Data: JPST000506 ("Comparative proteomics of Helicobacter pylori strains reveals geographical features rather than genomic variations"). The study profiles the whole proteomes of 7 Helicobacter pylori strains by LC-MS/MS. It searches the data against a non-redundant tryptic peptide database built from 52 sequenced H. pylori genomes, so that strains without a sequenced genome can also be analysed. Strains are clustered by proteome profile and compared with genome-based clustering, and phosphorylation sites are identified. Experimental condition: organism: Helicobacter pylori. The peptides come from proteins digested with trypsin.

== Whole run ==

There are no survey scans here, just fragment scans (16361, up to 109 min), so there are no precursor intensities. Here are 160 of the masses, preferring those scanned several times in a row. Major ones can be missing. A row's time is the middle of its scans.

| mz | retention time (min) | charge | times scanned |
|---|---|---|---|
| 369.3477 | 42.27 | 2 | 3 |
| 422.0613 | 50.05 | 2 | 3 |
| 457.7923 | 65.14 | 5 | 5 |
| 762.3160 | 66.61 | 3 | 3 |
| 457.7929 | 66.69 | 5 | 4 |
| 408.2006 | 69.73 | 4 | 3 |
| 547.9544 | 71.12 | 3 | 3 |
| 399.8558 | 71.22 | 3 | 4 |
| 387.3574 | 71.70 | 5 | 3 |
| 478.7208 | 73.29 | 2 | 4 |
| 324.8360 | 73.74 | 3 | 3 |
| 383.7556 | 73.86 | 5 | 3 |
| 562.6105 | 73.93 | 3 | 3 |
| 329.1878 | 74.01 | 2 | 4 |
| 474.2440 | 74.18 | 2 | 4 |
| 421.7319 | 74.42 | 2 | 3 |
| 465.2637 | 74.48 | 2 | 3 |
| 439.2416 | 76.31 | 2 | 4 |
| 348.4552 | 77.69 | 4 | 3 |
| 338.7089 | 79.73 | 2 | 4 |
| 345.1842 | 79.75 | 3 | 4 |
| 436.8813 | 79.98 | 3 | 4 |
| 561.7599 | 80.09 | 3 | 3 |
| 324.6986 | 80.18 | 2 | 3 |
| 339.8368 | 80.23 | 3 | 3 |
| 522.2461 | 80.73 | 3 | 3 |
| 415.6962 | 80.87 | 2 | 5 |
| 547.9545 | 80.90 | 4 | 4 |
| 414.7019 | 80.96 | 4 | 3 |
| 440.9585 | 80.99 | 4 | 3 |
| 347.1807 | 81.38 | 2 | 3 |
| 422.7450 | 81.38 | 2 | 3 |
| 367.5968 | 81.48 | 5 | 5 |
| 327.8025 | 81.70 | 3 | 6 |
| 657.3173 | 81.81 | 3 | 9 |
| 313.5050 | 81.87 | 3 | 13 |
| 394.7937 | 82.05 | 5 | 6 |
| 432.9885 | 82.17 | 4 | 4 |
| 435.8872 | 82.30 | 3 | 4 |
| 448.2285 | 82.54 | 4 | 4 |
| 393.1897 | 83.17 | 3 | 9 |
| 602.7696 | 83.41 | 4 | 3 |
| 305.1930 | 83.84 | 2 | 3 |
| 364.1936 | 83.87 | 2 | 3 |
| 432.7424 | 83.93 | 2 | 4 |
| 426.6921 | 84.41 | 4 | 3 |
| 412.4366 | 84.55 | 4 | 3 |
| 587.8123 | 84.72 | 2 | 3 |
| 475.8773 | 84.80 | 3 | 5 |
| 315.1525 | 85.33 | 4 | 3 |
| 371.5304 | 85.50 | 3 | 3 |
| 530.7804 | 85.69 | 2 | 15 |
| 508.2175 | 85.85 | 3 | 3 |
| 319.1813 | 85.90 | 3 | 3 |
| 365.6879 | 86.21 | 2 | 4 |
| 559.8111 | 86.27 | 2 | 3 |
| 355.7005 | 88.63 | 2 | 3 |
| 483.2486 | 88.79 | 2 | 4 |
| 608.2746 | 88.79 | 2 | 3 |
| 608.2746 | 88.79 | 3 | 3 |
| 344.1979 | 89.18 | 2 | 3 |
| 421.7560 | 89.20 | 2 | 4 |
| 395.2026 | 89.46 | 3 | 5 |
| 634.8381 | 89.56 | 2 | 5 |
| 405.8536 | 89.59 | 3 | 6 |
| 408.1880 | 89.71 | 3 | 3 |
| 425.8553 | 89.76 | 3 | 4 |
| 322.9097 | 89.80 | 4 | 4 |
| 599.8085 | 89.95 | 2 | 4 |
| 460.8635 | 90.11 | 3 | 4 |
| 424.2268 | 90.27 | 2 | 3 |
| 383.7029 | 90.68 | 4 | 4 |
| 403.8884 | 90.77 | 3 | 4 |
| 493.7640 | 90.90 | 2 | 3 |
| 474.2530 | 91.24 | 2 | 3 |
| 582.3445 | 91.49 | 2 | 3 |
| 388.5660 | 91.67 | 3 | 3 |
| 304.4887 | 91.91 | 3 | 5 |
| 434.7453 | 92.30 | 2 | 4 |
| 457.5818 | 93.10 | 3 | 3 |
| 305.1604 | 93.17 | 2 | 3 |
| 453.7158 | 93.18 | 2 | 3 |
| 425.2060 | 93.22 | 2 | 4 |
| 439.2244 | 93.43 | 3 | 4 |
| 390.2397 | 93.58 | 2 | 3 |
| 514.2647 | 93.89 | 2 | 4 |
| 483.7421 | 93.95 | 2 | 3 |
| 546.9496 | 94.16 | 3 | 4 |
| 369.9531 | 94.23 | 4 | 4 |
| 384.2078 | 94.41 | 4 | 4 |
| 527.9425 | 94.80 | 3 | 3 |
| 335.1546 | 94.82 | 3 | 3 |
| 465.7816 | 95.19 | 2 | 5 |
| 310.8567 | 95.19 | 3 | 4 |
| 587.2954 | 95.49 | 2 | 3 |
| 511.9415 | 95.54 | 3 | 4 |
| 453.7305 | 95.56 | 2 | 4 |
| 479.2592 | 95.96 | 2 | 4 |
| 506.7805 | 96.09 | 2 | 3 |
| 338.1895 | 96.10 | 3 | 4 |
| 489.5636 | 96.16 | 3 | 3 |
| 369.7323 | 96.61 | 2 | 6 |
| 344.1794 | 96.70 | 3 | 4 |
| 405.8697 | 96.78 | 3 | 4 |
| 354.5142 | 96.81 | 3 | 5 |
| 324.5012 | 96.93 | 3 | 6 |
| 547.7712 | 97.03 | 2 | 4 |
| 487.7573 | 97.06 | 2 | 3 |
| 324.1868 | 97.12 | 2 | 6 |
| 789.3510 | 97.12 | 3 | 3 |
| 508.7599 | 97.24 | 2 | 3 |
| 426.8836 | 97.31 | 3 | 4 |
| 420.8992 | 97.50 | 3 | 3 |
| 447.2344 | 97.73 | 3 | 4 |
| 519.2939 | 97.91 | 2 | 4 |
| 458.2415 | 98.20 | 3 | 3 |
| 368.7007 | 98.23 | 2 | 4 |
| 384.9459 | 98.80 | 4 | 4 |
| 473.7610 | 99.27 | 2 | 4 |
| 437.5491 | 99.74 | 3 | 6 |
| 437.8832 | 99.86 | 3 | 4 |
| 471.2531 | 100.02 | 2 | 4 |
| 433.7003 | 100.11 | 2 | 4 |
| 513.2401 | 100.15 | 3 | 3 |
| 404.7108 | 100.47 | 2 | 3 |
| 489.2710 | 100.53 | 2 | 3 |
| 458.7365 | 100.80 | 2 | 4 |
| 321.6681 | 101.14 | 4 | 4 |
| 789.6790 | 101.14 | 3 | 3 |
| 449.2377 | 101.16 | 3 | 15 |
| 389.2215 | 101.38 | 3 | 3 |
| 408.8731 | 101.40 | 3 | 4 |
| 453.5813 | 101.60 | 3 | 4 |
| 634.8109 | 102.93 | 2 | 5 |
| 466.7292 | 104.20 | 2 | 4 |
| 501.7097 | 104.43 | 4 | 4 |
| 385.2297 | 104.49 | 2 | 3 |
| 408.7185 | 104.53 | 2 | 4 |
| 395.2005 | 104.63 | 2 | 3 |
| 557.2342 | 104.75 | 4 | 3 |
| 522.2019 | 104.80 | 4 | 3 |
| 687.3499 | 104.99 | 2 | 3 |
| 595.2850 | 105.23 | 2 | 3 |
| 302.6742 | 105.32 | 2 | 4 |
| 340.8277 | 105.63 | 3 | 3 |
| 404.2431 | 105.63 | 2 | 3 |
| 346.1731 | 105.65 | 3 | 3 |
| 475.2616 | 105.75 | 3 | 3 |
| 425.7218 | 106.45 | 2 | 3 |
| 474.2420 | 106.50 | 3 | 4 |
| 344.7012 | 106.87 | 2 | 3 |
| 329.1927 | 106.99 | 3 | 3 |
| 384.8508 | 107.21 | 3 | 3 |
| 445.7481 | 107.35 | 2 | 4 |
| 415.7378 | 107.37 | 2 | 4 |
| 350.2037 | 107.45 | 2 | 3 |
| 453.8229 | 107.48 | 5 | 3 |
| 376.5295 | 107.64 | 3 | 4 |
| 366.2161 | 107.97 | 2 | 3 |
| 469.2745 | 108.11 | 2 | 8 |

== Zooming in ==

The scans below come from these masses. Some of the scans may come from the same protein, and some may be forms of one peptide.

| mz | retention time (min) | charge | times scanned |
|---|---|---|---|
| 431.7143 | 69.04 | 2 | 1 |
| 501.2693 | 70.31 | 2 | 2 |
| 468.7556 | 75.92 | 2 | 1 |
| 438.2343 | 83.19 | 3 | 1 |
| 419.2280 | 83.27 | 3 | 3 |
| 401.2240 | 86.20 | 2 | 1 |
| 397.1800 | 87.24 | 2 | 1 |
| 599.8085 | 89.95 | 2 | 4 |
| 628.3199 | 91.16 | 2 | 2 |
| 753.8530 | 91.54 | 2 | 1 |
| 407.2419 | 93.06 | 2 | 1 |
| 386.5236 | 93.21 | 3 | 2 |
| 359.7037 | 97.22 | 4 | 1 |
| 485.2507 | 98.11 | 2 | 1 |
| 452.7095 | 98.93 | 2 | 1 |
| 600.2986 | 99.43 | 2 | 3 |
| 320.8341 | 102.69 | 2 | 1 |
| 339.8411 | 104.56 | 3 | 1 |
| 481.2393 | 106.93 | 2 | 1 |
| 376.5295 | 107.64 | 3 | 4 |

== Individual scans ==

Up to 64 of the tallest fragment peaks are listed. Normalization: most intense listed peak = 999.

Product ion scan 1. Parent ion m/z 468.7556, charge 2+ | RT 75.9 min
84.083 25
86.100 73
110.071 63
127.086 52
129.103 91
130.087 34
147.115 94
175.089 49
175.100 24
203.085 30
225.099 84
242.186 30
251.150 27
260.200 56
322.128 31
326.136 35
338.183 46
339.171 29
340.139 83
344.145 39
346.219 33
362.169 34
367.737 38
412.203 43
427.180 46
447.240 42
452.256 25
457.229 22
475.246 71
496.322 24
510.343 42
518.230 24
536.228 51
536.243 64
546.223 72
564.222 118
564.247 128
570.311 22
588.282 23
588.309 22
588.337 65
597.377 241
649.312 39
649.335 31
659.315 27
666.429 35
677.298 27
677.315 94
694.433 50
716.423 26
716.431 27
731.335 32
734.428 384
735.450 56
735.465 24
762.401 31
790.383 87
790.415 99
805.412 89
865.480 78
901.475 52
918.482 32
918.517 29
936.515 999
Fragment ions: y1 +K 147.12 | y2 +L 260.20 | y4 +HI 510.34 | y5 +S 597.38 | y6 +H 734.43 | y7 +M 865.48 | b2 +AM 203.09 | b3 +H 340.14 | b4 +S 427.18 | b5 +H 564.25 | b6 +I 677.32 | b6(2+) 339.17 | b7 +L 790.42 | y1-18 129.10 | y1-17 130.09 | y6-18 716.42 | b3-18 322.13 | b5-18 546.22 | b6-18 659.32 | a2 175.09 | a5 536.24 | precursor 936.52 | internal SHI 338.18 | internal HSHI 475.25 | immonium K-17 84.08 | immonium H 110.07
ID: AMHSHILK - 0.70; AMHSHIIK - 0.30
The I/L forms fit the peaks equally well.

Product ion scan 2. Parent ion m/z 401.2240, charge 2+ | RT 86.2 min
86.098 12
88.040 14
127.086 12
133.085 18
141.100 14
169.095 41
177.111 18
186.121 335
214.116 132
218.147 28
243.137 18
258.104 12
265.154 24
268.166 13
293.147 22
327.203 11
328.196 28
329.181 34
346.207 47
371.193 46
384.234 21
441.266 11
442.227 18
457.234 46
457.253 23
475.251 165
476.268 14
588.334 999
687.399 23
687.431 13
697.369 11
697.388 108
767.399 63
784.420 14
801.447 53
Fragment ions: y2 +AK 218.15 | y3 +Q 346.21 | y4 +E 475.25 | y5 +I 588.33 | y6 +V 687.40 | b2 +NV 214.12 | b3 +I 327.20 | y3-18 328.20 | y3-17 329.18 | y4-18 457.23 | a2 186.12 | precursor 801.45 | internal IEQ 371.19 | internal IEQA 442.23 | immonium L/I 86.10
ID: NVIEQAK - 0.99

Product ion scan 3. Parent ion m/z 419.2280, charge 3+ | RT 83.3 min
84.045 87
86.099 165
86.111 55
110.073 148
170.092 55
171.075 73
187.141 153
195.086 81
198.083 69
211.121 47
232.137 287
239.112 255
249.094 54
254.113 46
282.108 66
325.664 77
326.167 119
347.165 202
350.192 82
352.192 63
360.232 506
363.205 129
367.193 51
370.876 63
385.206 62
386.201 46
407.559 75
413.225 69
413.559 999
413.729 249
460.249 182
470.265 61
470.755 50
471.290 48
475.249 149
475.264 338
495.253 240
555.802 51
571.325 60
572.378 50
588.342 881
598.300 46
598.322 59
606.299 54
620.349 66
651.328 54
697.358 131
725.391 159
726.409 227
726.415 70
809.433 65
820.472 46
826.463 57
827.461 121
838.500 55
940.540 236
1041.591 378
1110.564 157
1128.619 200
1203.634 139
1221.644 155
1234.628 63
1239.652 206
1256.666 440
Fragment ions: y3 +GRK 360.23 | y4 +D 475.26 | y5 +I 588.34 | y6 +H 725.39 | y6(2+) 363.21 | y7 +T 826.46 | y7(2+) 413.73 | y8(2+) +I 470.27 | y5-17 571.33 | y7-17 809.43 | y10-17 1110.56 | y10-17(2+) 555.80 | b2-18 198.08 | b6-18(2+) 325.66 | precursor-18(3+) 413.23 | precursor-17(3+) 413.56 | immonium Q-17 84.05 | immonium H 110.07
ID: QSTITHIDGRK - 0.99

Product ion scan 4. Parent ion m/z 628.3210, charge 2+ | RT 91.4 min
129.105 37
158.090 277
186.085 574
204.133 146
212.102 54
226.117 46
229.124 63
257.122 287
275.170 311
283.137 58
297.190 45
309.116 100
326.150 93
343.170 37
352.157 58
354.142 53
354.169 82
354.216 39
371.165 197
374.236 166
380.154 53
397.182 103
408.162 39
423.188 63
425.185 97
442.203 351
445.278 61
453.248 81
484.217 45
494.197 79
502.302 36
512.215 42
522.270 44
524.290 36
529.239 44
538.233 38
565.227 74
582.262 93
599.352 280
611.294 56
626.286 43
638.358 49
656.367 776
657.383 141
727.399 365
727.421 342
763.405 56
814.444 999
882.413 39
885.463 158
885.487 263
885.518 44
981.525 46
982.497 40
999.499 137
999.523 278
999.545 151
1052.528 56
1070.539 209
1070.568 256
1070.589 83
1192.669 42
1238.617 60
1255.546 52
Fragment ions: y2 +GK 204.13 | y3 +A 275.17 | y4 +V 374.24 | y5 +A 445.28 | y6 +G 502.30 | y7 +P 599.35 | y8 +G 656.37 | y9 +A 727.40 | y10 +S 814.44 | y11 +A 885.49 | y12 +N 999.52 | y13 +A 1070.57 | b2 +[+57.0215]-GA 186.09 | b3 +A 257.12 | b4 +N 371.17 | b5 +A 442.20 | b6 +S 529.24 | b11 882.41 | b13 +VA 1052.53 | y12-18 981.53 | y12-17 982.50 | b4-17 354.14 | b5-17 425.19 | b6-17 512.22 | b7-18 582.26 | a2 158.09 | a4 343.17 | internal GPG 212.10 | internal AGP 226.12 | internal PGAVAG 453.25
ID: [+57.0215]-GAANASAGPGAVAGK - 0.70

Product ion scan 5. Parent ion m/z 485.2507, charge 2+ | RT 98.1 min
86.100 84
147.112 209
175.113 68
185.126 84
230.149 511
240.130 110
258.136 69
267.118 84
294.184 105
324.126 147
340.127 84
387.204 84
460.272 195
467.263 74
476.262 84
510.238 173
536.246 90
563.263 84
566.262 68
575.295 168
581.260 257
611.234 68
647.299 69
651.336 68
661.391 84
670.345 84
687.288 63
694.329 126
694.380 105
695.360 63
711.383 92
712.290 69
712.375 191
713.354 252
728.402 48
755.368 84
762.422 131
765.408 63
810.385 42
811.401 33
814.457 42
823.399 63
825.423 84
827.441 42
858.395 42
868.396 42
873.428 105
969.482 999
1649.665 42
Fragment ions: y1 +K 147.11 | y4 +AIE 460.27 | y5 +D 575.30 | y6 +H 712.38 | b4 510.24 | b5 +A 581.26 | b7 +IE 823.40 | b2-18 240.13 | b5-18 563.26 | a2 230.15 | internal HDA 324.13
ID: [+57.0215]-SLHDAIEK - 0.50; SLH[+57.0215]DAIEK - 0.10
The doubt is over which residue is modified.

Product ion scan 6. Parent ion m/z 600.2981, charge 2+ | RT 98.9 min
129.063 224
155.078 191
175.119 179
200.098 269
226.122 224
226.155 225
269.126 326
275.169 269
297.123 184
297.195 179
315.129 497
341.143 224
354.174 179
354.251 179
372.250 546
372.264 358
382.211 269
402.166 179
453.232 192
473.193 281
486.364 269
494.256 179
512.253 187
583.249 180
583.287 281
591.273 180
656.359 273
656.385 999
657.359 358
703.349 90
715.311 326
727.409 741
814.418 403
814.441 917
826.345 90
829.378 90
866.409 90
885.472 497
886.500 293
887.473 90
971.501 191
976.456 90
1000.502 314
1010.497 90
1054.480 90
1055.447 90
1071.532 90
Fragment ions: y3 +AGK 275.17 | y9 727.41 | y10 +S 814.44 | y11 +A 885.47 | y12 +N[+0.9840] 1000.50 | y13 +A 1071.53 | b4 315.13 | b6 +AS 473.19 | b4-18 297.12 | b8-18 583.25
ID: GAAN[+0.9840]ASAGPGAVAGK - 0.99

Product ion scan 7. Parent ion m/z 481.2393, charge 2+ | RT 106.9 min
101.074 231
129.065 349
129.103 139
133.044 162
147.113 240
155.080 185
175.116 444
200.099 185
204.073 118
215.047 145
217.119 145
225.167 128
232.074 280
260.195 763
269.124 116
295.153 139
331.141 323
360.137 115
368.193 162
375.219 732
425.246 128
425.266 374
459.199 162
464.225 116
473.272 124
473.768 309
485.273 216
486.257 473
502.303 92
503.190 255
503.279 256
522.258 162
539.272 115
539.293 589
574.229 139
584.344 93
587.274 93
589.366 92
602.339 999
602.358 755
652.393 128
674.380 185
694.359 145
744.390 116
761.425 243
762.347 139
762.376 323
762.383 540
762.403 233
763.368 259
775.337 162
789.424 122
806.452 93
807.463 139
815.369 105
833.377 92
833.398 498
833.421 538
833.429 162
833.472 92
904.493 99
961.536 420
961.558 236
Fragment ions: y1 +K 147.11 | y2 +L 260.20 | y3 +N[+0.9840] 375.22 | y4 +Q 503.28 | y5 +V 602.36 | y6 +C[+57.0215] 762.38 | y7 +A 833.42 | b2 +GA 129.07 | b3 +A 200.10 | b4 +C[+57.0215] 360.14 | b5 +V 459.20 | b8 +QN[+0.9840]L 815.37 | y1-18 129.10 | y4-18 485.27 | y4-17 486.26 | internal AC[+57.0215]V 331.14 | internal C[+57.0215]VQN[+0.9840] 503.19 | immonium C(cam) 133.04
ID: GAAC[+57.0215]VQN[+0.9840]LK - 0.99

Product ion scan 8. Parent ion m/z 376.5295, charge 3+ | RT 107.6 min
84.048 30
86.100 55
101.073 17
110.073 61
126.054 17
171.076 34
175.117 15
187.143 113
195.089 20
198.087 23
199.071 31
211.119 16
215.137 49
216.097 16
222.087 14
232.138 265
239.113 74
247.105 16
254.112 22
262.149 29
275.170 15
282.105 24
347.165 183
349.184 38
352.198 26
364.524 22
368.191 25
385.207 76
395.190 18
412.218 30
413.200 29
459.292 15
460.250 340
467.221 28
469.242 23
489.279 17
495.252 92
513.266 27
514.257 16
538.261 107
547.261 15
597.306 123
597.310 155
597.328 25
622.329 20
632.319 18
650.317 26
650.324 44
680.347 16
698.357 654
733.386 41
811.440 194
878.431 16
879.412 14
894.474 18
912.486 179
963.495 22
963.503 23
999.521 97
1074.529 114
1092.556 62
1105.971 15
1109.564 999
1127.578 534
Against scan 3, the neutral mass is about 128.10 Da lighter. Shifted by that mass: that scan's y3 to 232.14 (y2 here), y4 to 347.17 (y3 here), y5 to 460.25 (y4 here), y6 to 597.31 (y5 here), y7 to 698.36 (y6 here).
Fragment ions: y1 +R 175.12 | y2 +G 232.14 | y3 +D 347.17 | y4 +I 460.25 | y5 +H 597.31 | y6 +T 698.36 | y7 +I 811.44 | y8 +T 912.49 | y9 +S 999.52 | b2 +QS 216.10 | y6-18 680.35 | y8-18 894.47 | b2-18 198.09 | b2-17 199.07 | b4-18 412.22 | b4-17 413.20 | b5-18 513.27 | b5-17 514.26 | b6-18 650.32 | b8-18 878.43 | b8-17 879.41 | a1 101.07 | precursor 1127.58 | internal TI-28 187.14 | internal TH-28 211.12 | internal TI 215.14 | internal TH 239.11 | internal ITH 352.20 | internal THID 467.22 | immonium H 110.07
ID: QSTITHIDGR - 0.99

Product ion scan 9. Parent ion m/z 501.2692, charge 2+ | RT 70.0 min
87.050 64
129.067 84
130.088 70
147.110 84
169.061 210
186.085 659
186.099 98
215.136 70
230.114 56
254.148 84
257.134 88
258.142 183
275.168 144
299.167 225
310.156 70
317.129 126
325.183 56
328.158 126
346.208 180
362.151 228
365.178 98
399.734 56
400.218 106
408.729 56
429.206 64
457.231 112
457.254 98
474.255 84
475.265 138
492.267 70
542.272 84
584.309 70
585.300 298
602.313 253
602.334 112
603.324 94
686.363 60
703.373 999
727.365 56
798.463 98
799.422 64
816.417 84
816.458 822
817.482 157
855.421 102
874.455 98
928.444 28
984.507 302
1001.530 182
Fragment ions: y1 +K 147.11 | y2 +Q 275.17 | y3 +A 346.21 | y4 +Q 474.26 | y5 +Q 602.33 | y6 +T 703.37 | y7 +L 816.46 | y7(2+) 408.73 | b2 +GQ 186.09 | b3 +L 299.17 | b4 +T 400.22 | b7 +QQA 727.37 | b8 +Q 855.42 | y1-17 130.09 | y2-17 258.14 | y4-17 457.23 | y5-17 585.30 | y7-17 799.42 | y7-18(2+) 399.73 | b2-17 169.06 | precursor-18(2+) 492.27 | precursor 1001.53 | internal LT 215.14 | internal TQ 230.11 | internal QQA 328.16 | internal TQQA 429.21
ID: GQLTQQAQK - 0.99

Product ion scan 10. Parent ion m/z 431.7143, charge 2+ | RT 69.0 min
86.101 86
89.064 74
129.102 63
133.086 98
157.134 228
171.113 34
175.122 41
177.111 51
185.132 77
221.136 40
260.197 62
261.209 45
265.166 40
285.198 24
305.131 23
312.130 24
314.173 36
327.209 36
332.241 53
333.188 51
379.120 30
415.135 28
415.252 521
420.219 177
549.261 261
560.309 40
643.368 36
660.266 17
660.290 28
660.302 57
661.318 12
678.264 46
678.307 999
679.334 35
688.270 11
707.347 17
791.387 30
Fragment ions: y1 +R 175.12 | y3 +SA 333.19 | y4 +S 420.22 | y5 +E 549.26 | y6 +E 678.31 | y7 +I 791.39 | b3 +AIE 314.17 | y6-18 660.29 | a2 157.13
ID: AIEESSAR - 0.99

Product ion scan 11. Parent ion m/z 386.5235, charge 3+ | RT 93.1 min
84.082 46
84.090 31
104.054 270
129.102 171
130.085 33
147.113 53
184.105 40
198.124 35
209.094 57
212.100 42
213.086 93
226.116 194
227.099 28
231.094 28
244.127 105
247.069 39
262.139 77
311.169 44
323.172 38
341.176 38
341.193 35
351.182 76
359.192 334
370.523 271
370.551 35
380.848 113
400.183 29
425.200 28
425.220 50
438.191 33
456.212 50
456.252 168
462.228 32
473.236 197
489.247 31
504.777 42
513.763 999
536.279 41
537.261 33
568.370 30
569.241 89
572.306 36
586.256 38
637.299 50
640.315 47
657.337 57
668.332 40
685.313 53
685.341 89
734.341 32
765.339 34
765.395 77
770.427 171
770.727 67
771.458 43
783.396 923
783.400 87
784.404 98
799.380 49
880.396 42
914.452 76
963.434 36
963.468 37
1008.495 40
Fragment ions: y1 +K 147.11 | y2 +D 262.14 | y3 +P 359.19 | y4 +N 473.24 | y5 +V 572.31 | y7 +PN 783.40 | y8(2+) +K 456.25 | y9(2+) +D 513.76 | b5 586.26 | b6 +V 685.34 | b7 +N 799.38 | y1-18 129.10 | y1-17 130.09 | y2-18 244.13 | y3-18 341.18 | y4-17 456.21 | y6-18 668.33 | y7-18 765.40 | y9-18 1008.50 | b5-17 569.24 | a6 657.34 | precursor-17(3+) 380.85 | internal PD 213.09 | internal PNVNPD 637.30 | immonium K-17 84.08 | immonium M 104.05
ID: MDKPNVNPDK - 0.99

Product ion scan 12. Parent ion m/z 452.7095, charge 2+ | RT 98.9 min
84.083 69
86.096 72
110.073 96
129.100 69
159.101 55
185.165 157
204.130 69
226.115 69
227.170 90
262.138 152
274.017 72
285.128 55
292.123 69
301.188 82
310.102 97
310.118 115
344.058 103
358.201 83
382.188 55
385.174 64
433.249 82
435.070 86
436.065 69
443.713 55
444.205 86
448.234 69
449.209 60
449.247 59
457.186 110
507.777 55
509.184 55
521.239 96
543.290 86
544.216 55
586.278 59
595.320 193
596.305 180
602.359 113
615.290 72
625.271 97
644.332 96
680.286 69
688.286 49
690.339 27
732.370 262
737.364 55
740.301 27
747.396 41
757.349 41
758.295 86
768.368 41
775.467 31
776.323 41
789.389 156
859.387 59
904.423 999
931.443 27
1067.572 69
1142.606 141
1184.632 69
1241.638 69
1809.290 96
Fragment ions: y2 +DK 262.14 | y4 +SV 448.23 | y5 +F 595.32 | y6 +H 732.37 | y7 +G 789.39 | b3 +DGH 310.12 | b4 +F 457.19 | b5 +S 544.22 | b6-18 625.27 | b7-18 740.30 | precursor-18(2+) 443.71 | precursor-17(2+) 444.21 | precursor 904.42 | immonium H 110.07
ID: DGHFSVDK - 0.99

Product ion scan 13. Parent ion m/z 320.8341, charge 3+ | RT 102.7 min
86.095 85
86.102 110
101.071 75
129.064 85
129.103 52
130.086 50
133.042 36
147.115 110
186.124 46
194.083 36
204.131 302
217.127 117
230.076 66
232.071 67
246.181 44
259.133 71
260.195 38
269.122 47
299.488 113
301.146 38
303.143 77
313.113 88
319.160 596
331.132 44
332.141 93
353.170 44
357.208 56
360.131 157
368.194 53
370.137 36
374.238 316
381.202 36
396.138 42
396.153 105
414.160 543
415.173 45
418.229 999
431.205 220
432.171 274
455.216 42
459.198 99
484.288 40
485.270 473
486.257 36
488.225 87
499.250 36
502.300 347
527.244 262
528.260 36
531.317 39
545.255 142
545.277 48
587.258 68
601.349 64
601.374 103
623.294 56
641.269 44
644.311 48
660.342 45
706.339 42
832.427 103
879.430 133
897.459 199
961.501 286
Relative to scan 7, this peptide measures about 0.98 Da lighter. Recurring here: that scan's b2, b4, b5, y1 and y2. Moved by the same mass: that scan's y3 to 374.24, y4 to 502.30, y5 to 601.37, y7 to 832.43.
Fragment ions: y1 +K 147.12 | y2 +L 260.20 | y3 +N 374.24 | y4 +Q 502.30 | y5 +V 601.37 | y6(2+) +C[+57.0215] 381.20 | y7 +A 832.43 | b2 +GA 129.06 | b4 +AC[+57.0215] 360.13 | b5 +V 459.20 | b6 +Q 587.26 | y1-18 129.10 | y1-17 130.09 | y3-17 357.21 | y4-18 484.29 | y4-17 485.27 | a2 101.07 | a5 431.21 | immonium L/I 86.10 | immonium C(cam) 133.04
ID: GAAC[+57.0215]VQNLK - 0.99

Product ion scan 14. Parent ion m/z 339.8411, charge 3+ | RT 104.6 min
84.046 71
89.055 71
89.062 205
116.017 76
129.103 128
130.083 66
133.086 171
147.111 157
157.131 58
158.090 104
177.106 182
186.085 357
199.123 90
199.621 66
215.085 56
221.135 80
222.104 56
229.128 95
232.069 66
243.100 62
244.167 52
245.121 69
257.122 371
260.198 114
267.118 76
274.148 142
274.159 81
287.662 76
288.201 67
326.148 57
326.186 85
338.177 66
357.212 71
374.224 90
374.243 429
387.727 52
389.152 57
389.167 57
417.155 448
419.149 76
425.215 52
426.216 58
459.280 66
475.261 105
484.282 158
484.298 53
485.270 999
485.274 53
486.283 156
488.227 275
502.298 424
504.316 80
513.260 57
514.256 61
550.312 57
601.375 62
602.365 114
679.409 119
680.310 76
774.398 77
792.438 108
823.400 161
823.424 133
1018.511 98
Relative to scan 13, this peptide measures about 57.02 Da heavier. Shared peaks include scan 13's y1, y2, y3, y4 and y5. Shifted by that mass: scan 13's b2 to 186.09, b4 to 417.16.
Fragment ions: y1 +K 147.11 | y2 +L 260.20 | y3 +N 374.24 | y4 +Q 502.30 | y5 +V 601.38 | b2 +[+57.0215]-GA 186.09 | b3 +A 257.12 | b4 +C[+57.0215] 417.16 | y1-18 129.10 | y3-17 357.21 | y4-17 485.27 | a2 158.09 | a3 229.13
ID: [+57.0215]-GAAC[+57.0215]VQNLK - 0.75

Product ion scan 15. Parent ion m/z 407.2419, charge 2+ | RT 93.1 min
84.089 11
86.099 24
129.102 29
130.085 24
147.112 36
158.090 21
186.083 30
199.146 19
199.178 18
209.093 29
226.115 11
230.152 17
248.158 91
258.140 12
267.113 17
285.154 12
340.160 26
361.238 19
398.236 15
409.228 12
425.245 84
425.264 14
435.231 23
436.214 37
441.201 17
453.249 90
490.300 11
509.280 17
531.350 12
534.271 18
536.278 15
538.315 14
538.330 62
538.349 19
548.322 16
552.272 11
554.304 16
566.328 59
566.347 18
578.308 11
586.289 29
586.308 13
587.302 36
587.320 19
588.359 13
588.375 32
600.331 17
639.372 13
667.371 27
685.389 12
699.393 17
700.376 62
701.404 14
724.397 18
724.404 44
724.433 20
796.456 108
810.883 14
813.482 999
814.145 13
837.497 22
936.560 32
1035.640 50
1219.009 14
Fragment ions: none made
ID: unidentified

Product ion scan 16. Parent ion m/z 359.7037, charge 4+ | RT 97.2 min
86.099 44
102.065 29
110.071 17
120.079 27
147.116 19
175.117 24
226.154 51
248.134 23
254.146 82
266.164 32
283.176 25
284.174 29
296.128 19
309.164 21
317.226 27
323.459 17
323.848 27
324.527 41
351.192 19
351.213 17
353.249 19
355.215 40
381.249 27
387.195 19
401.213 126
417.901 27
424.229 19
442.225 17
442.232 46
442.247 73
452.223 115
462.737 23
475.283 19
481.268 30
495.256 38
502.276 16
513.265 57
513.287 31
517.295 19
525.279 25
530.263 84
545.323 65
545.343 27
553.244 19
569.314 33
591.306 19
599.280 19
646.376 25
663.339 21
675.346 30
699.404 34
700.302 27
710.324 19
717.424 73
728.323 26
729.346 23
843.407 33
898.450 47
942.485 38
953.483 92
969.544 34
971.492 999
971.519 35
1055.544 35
Fragment ions: none made
ID: unknown

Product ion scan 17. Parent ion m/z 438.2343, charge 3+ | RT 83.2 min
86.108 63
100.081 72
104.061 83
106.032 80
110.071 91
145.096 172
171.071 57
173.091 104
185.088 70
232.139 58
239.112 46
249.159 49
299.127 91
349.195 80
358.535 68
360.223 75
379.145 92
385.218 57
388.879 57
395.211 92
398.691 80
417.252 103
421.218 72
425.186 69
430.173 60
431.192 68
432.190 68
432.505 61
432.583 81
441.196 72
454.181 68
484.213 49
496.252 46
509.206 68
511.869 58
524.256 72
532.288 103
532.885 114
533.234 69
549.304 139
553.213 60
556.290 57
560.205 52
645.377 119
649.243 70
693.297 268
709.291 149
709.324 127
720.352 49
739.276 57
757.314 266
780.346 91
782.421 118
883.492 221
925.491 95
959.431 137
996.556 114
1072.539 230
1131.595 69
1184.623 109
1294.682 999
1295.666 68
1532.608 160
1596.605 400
Fragment ions: y3 +GRK[+57.0215] 417.25 | y4 +D 532.29 | y5 +I 645.38 | y6 +H 782.42 | y8 +IT 996.56 | y9(2+) +T 549.30 | y10 +S 1184.62 | b3-18 299.13 | immonium H 110.07
ID: QSTITHIDGRK[+57.0215] - 0.35

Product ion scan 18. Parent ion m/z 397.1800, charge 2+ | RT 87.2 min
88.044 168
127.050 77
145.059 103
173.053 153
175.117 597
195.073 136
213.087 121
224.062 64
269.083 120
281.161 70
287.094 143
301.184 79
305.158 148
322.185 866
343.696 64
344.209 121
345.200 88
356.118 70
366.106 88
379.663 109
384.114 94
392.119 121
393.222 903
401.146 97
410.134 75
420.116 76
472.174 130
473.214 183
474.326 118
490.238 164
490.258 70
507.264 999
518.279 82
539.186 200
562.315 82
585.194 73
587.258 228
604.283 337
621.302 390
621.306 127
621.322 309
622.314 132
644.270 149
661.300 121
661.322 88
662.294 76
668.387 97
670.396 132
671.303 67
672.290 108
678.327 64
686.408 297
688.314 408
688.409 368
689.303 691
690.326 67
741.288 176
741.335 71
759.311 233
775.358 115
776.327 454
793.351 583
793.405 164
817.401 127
Fragment ions: y1 +R 175.12 | y2 +F 322.19 | y3 +A 393.22 | y4 +N 507.26 | y5 +N 621.31 | y6 +G 678.33 | b2 +DG 173.05 | b3 +N 287.09 | b5 +NA 472.17 | y2-17 305.16 | y4-17 490.24 | y5-17 604.28 | y6-17 661.30 | b3-18 269.08 | b4-17 384.11 | a2 145.06 | precursor 793.35
ID: DGNNAFR - 0.99

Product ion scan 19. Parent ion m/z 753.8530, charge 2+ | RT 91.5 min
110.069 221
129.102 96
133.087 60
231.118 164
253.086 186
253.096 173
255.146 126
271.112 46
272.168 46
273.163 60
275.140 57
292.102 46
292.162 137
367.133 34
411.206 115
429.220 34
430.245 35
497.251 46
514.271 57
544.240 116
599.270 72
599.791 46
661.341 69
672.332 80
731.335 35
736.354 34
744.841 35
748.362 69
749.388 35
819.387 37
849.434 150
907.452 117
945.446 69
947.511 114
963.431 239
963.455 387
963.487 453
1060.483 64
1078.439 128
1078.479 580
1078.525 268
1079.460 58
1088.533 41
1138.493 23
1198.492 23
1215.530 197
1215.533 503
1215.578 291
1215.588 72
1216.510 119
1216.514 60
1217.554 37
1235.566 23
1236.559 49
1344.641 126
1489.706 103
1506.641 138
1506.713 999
Fragment ions: y2 +PR 272.17 | y4 +NQ 514.27 | y5 +F 661.34 | y6 +S 748.36 | y7 +T 849.43 | y9 +GG 963.46 | y10 +D 1078.48 | y11 +H 1215.53 | y12(2+) +K 672.33 | b2 +YK 292.16 | b3 +H 429.22 | b4 +D 544.24 | b11 1235.57 | y2-17 255.15 | y4-17 497.25 | y6-17 731.34 | y9-18 945.45 | y10-18 1060.48 | y11-17 1198.49 | y11-18(2+) 599.27 | b2-17 275.14 | b3-18 411.21 | b11-18 1217.55 | precursor-18(2+) 744.84 | internal HDGG 367.13 | immonium H 110.07
ID: YKHDGGTSFNQPR - 0.99

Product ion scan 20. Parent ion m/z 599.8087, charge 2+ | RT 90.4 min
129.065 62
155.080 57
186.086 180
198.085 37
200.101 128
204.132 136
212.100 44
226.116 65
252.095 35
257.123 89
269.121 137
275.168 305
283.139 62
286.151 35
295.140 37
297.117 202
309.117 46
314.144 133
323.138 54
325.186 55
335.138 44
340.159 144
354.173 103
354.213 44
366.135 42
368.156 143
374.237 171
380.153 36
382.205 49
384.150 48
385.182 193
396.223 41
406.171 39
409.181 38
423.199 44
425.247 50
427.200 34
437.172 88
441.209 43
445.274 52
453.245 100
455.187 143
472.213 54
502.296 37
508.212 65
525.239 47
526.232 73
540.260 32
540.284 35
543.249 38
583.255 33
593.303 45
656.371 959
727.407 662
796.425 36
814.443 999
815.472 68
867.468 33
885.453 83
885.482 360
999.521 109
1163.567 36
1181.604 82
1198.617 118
Against scan 6, the neutral mass is about 0.98 Da lighter. Shared peaks include that scan's y3, y9, y10 and y11. Moved by the same mass: that scan's b4 to 314.14, b6 to 472.21, y12 to 999.52.
Fragment ions: y2 +GK 204.13 | y3 +A 275.17 | y4 +V 374.24 | y5 +A 445.27 | y6 +G 502.30 | y8 +GP 656.37 | y9 +A 727.41 | y10 +S 814.44 | y11 +A 885.48 | y12 +N 999.52 | b2 +GA 129.07 | b3 +A 200.10 | b4 +N 314.14 | b5 +A 385.18 | b6 +S 472.21 | b7 +A 543.25 | y10-18 796.43 | y11-18 867.47 | b4-17 297.12 | b5-17 368.16 | b6-17 455.19 | b7-18 525.24 | b7-17 526.23 | a4 286.15 | precursor 1198.62 | internal GP 155.08 | internal AN 186.09 | internal GPG 212.10 | internal AGP 226.12 | internal AAN 257.12 | internal AGPG 283.14 | internal PGAV 325.19 | internal PGAVA 396.22 | internal PGAVAG 453.25
ID: GAANASAGPGAVAGK - 0.99

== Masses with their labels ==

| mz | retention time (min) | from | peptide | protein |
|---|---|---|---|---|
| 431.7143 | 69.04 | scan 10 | AIEESSAR | a variant or close relative of infB |
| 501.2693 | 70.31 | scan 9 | GQLTQQAQK | cagA |
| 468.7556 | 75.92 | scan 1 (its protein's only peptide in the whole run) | AMHSHILK (I or L uncertain) | Phosphate acetyltransferase (A0ABD6HY55) (rests on one peptide) |
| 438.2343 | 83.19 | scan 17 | QSTITHIDGRK[+57.0215] (only a guess) | rplR, if the peptide is right |
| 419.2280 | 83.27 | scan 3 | QSTITHIDGRK | rplR |
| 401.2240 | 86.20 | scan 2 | NVIEQAK | infB |
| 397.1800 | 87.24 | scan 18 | DGNNAFR | Heme transporter BhuA (A0AAD1DAA1) |
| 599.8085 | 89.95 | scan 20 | GAANASAGPGAVAGK | Heme transporter BhuA (A0AAD1DAA1) |
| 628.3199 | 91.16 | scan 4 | [+57.0215]-GAANASAGPGAVAGK (uncertain) | Heme transporter BhuA (A0AAD1DAA1), if the peptide is right |
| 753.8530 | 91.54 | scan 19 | YKHDGGTSFNQPR | Heme transporter BhuA (A0AAD1DAA1) |
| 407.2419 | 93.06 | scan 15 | unassigned | - |
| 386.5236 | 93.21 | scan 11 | MDKPNVNPDK | infB |
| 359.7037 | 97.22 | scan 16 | unassigned | - |
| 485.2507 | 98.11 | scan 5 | [+57.0215]-SLHDAIEK (uncertain) | Hydrogenase 1 small subunit (A0AAW8XDC7), if the peptide is right |
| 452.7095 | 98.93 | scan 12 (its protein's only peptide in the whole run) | DGHFSVDK | Flagellar hook-basal body protein (A0ABD7CBW8) (rests on one peptide) |
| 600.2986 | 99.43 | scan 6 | GAAN[+0.9840]ASAGPGAVAGK | Heme transporter BhuA (A0AAD1DAA1) |
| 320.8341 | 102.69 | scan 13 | GAAC[+57.0215]VQNLK | cagA |
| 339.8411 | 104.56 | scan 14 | [+57.0215]-GAAC[+57.0215]VQNLK (uncertain) | cagA, if the peptide is right |
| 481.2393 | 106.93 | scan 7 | GAAC[+57.0215]VQN[+0.9840]LK | cagA |
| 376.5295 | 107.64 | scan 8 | QSTITHIDGR | rplR |

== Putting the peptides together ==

- Scans 2, 10 and 11: 3 peptides of Translation initiation factor IF-2 (infB, P55972) or of its close relatives.
- Scans 3 and 8: 2 peptides of Large ribosomal subunit protein uL18 (rplR, P56043). These scans cover residues 53-63 of its 119 residues. Scan 17 may belong here too.
- Scans 6, 18, 19 and 20: 3 peptides of Heme transporter BhuA (bhuA_1, A0AAD1DAA1). These scans cover residues 127-141, 202-208 and 308-320 of its 863 residues. Scan 4 may belong here too.
- Scans 7, 9 and 13: 2 peptides of Cytotoxin associated protein A (cagA, Q14U67). These scans cover residues 670-678 and 817-825 of its 1216 residues. Scan 14 may belong here too.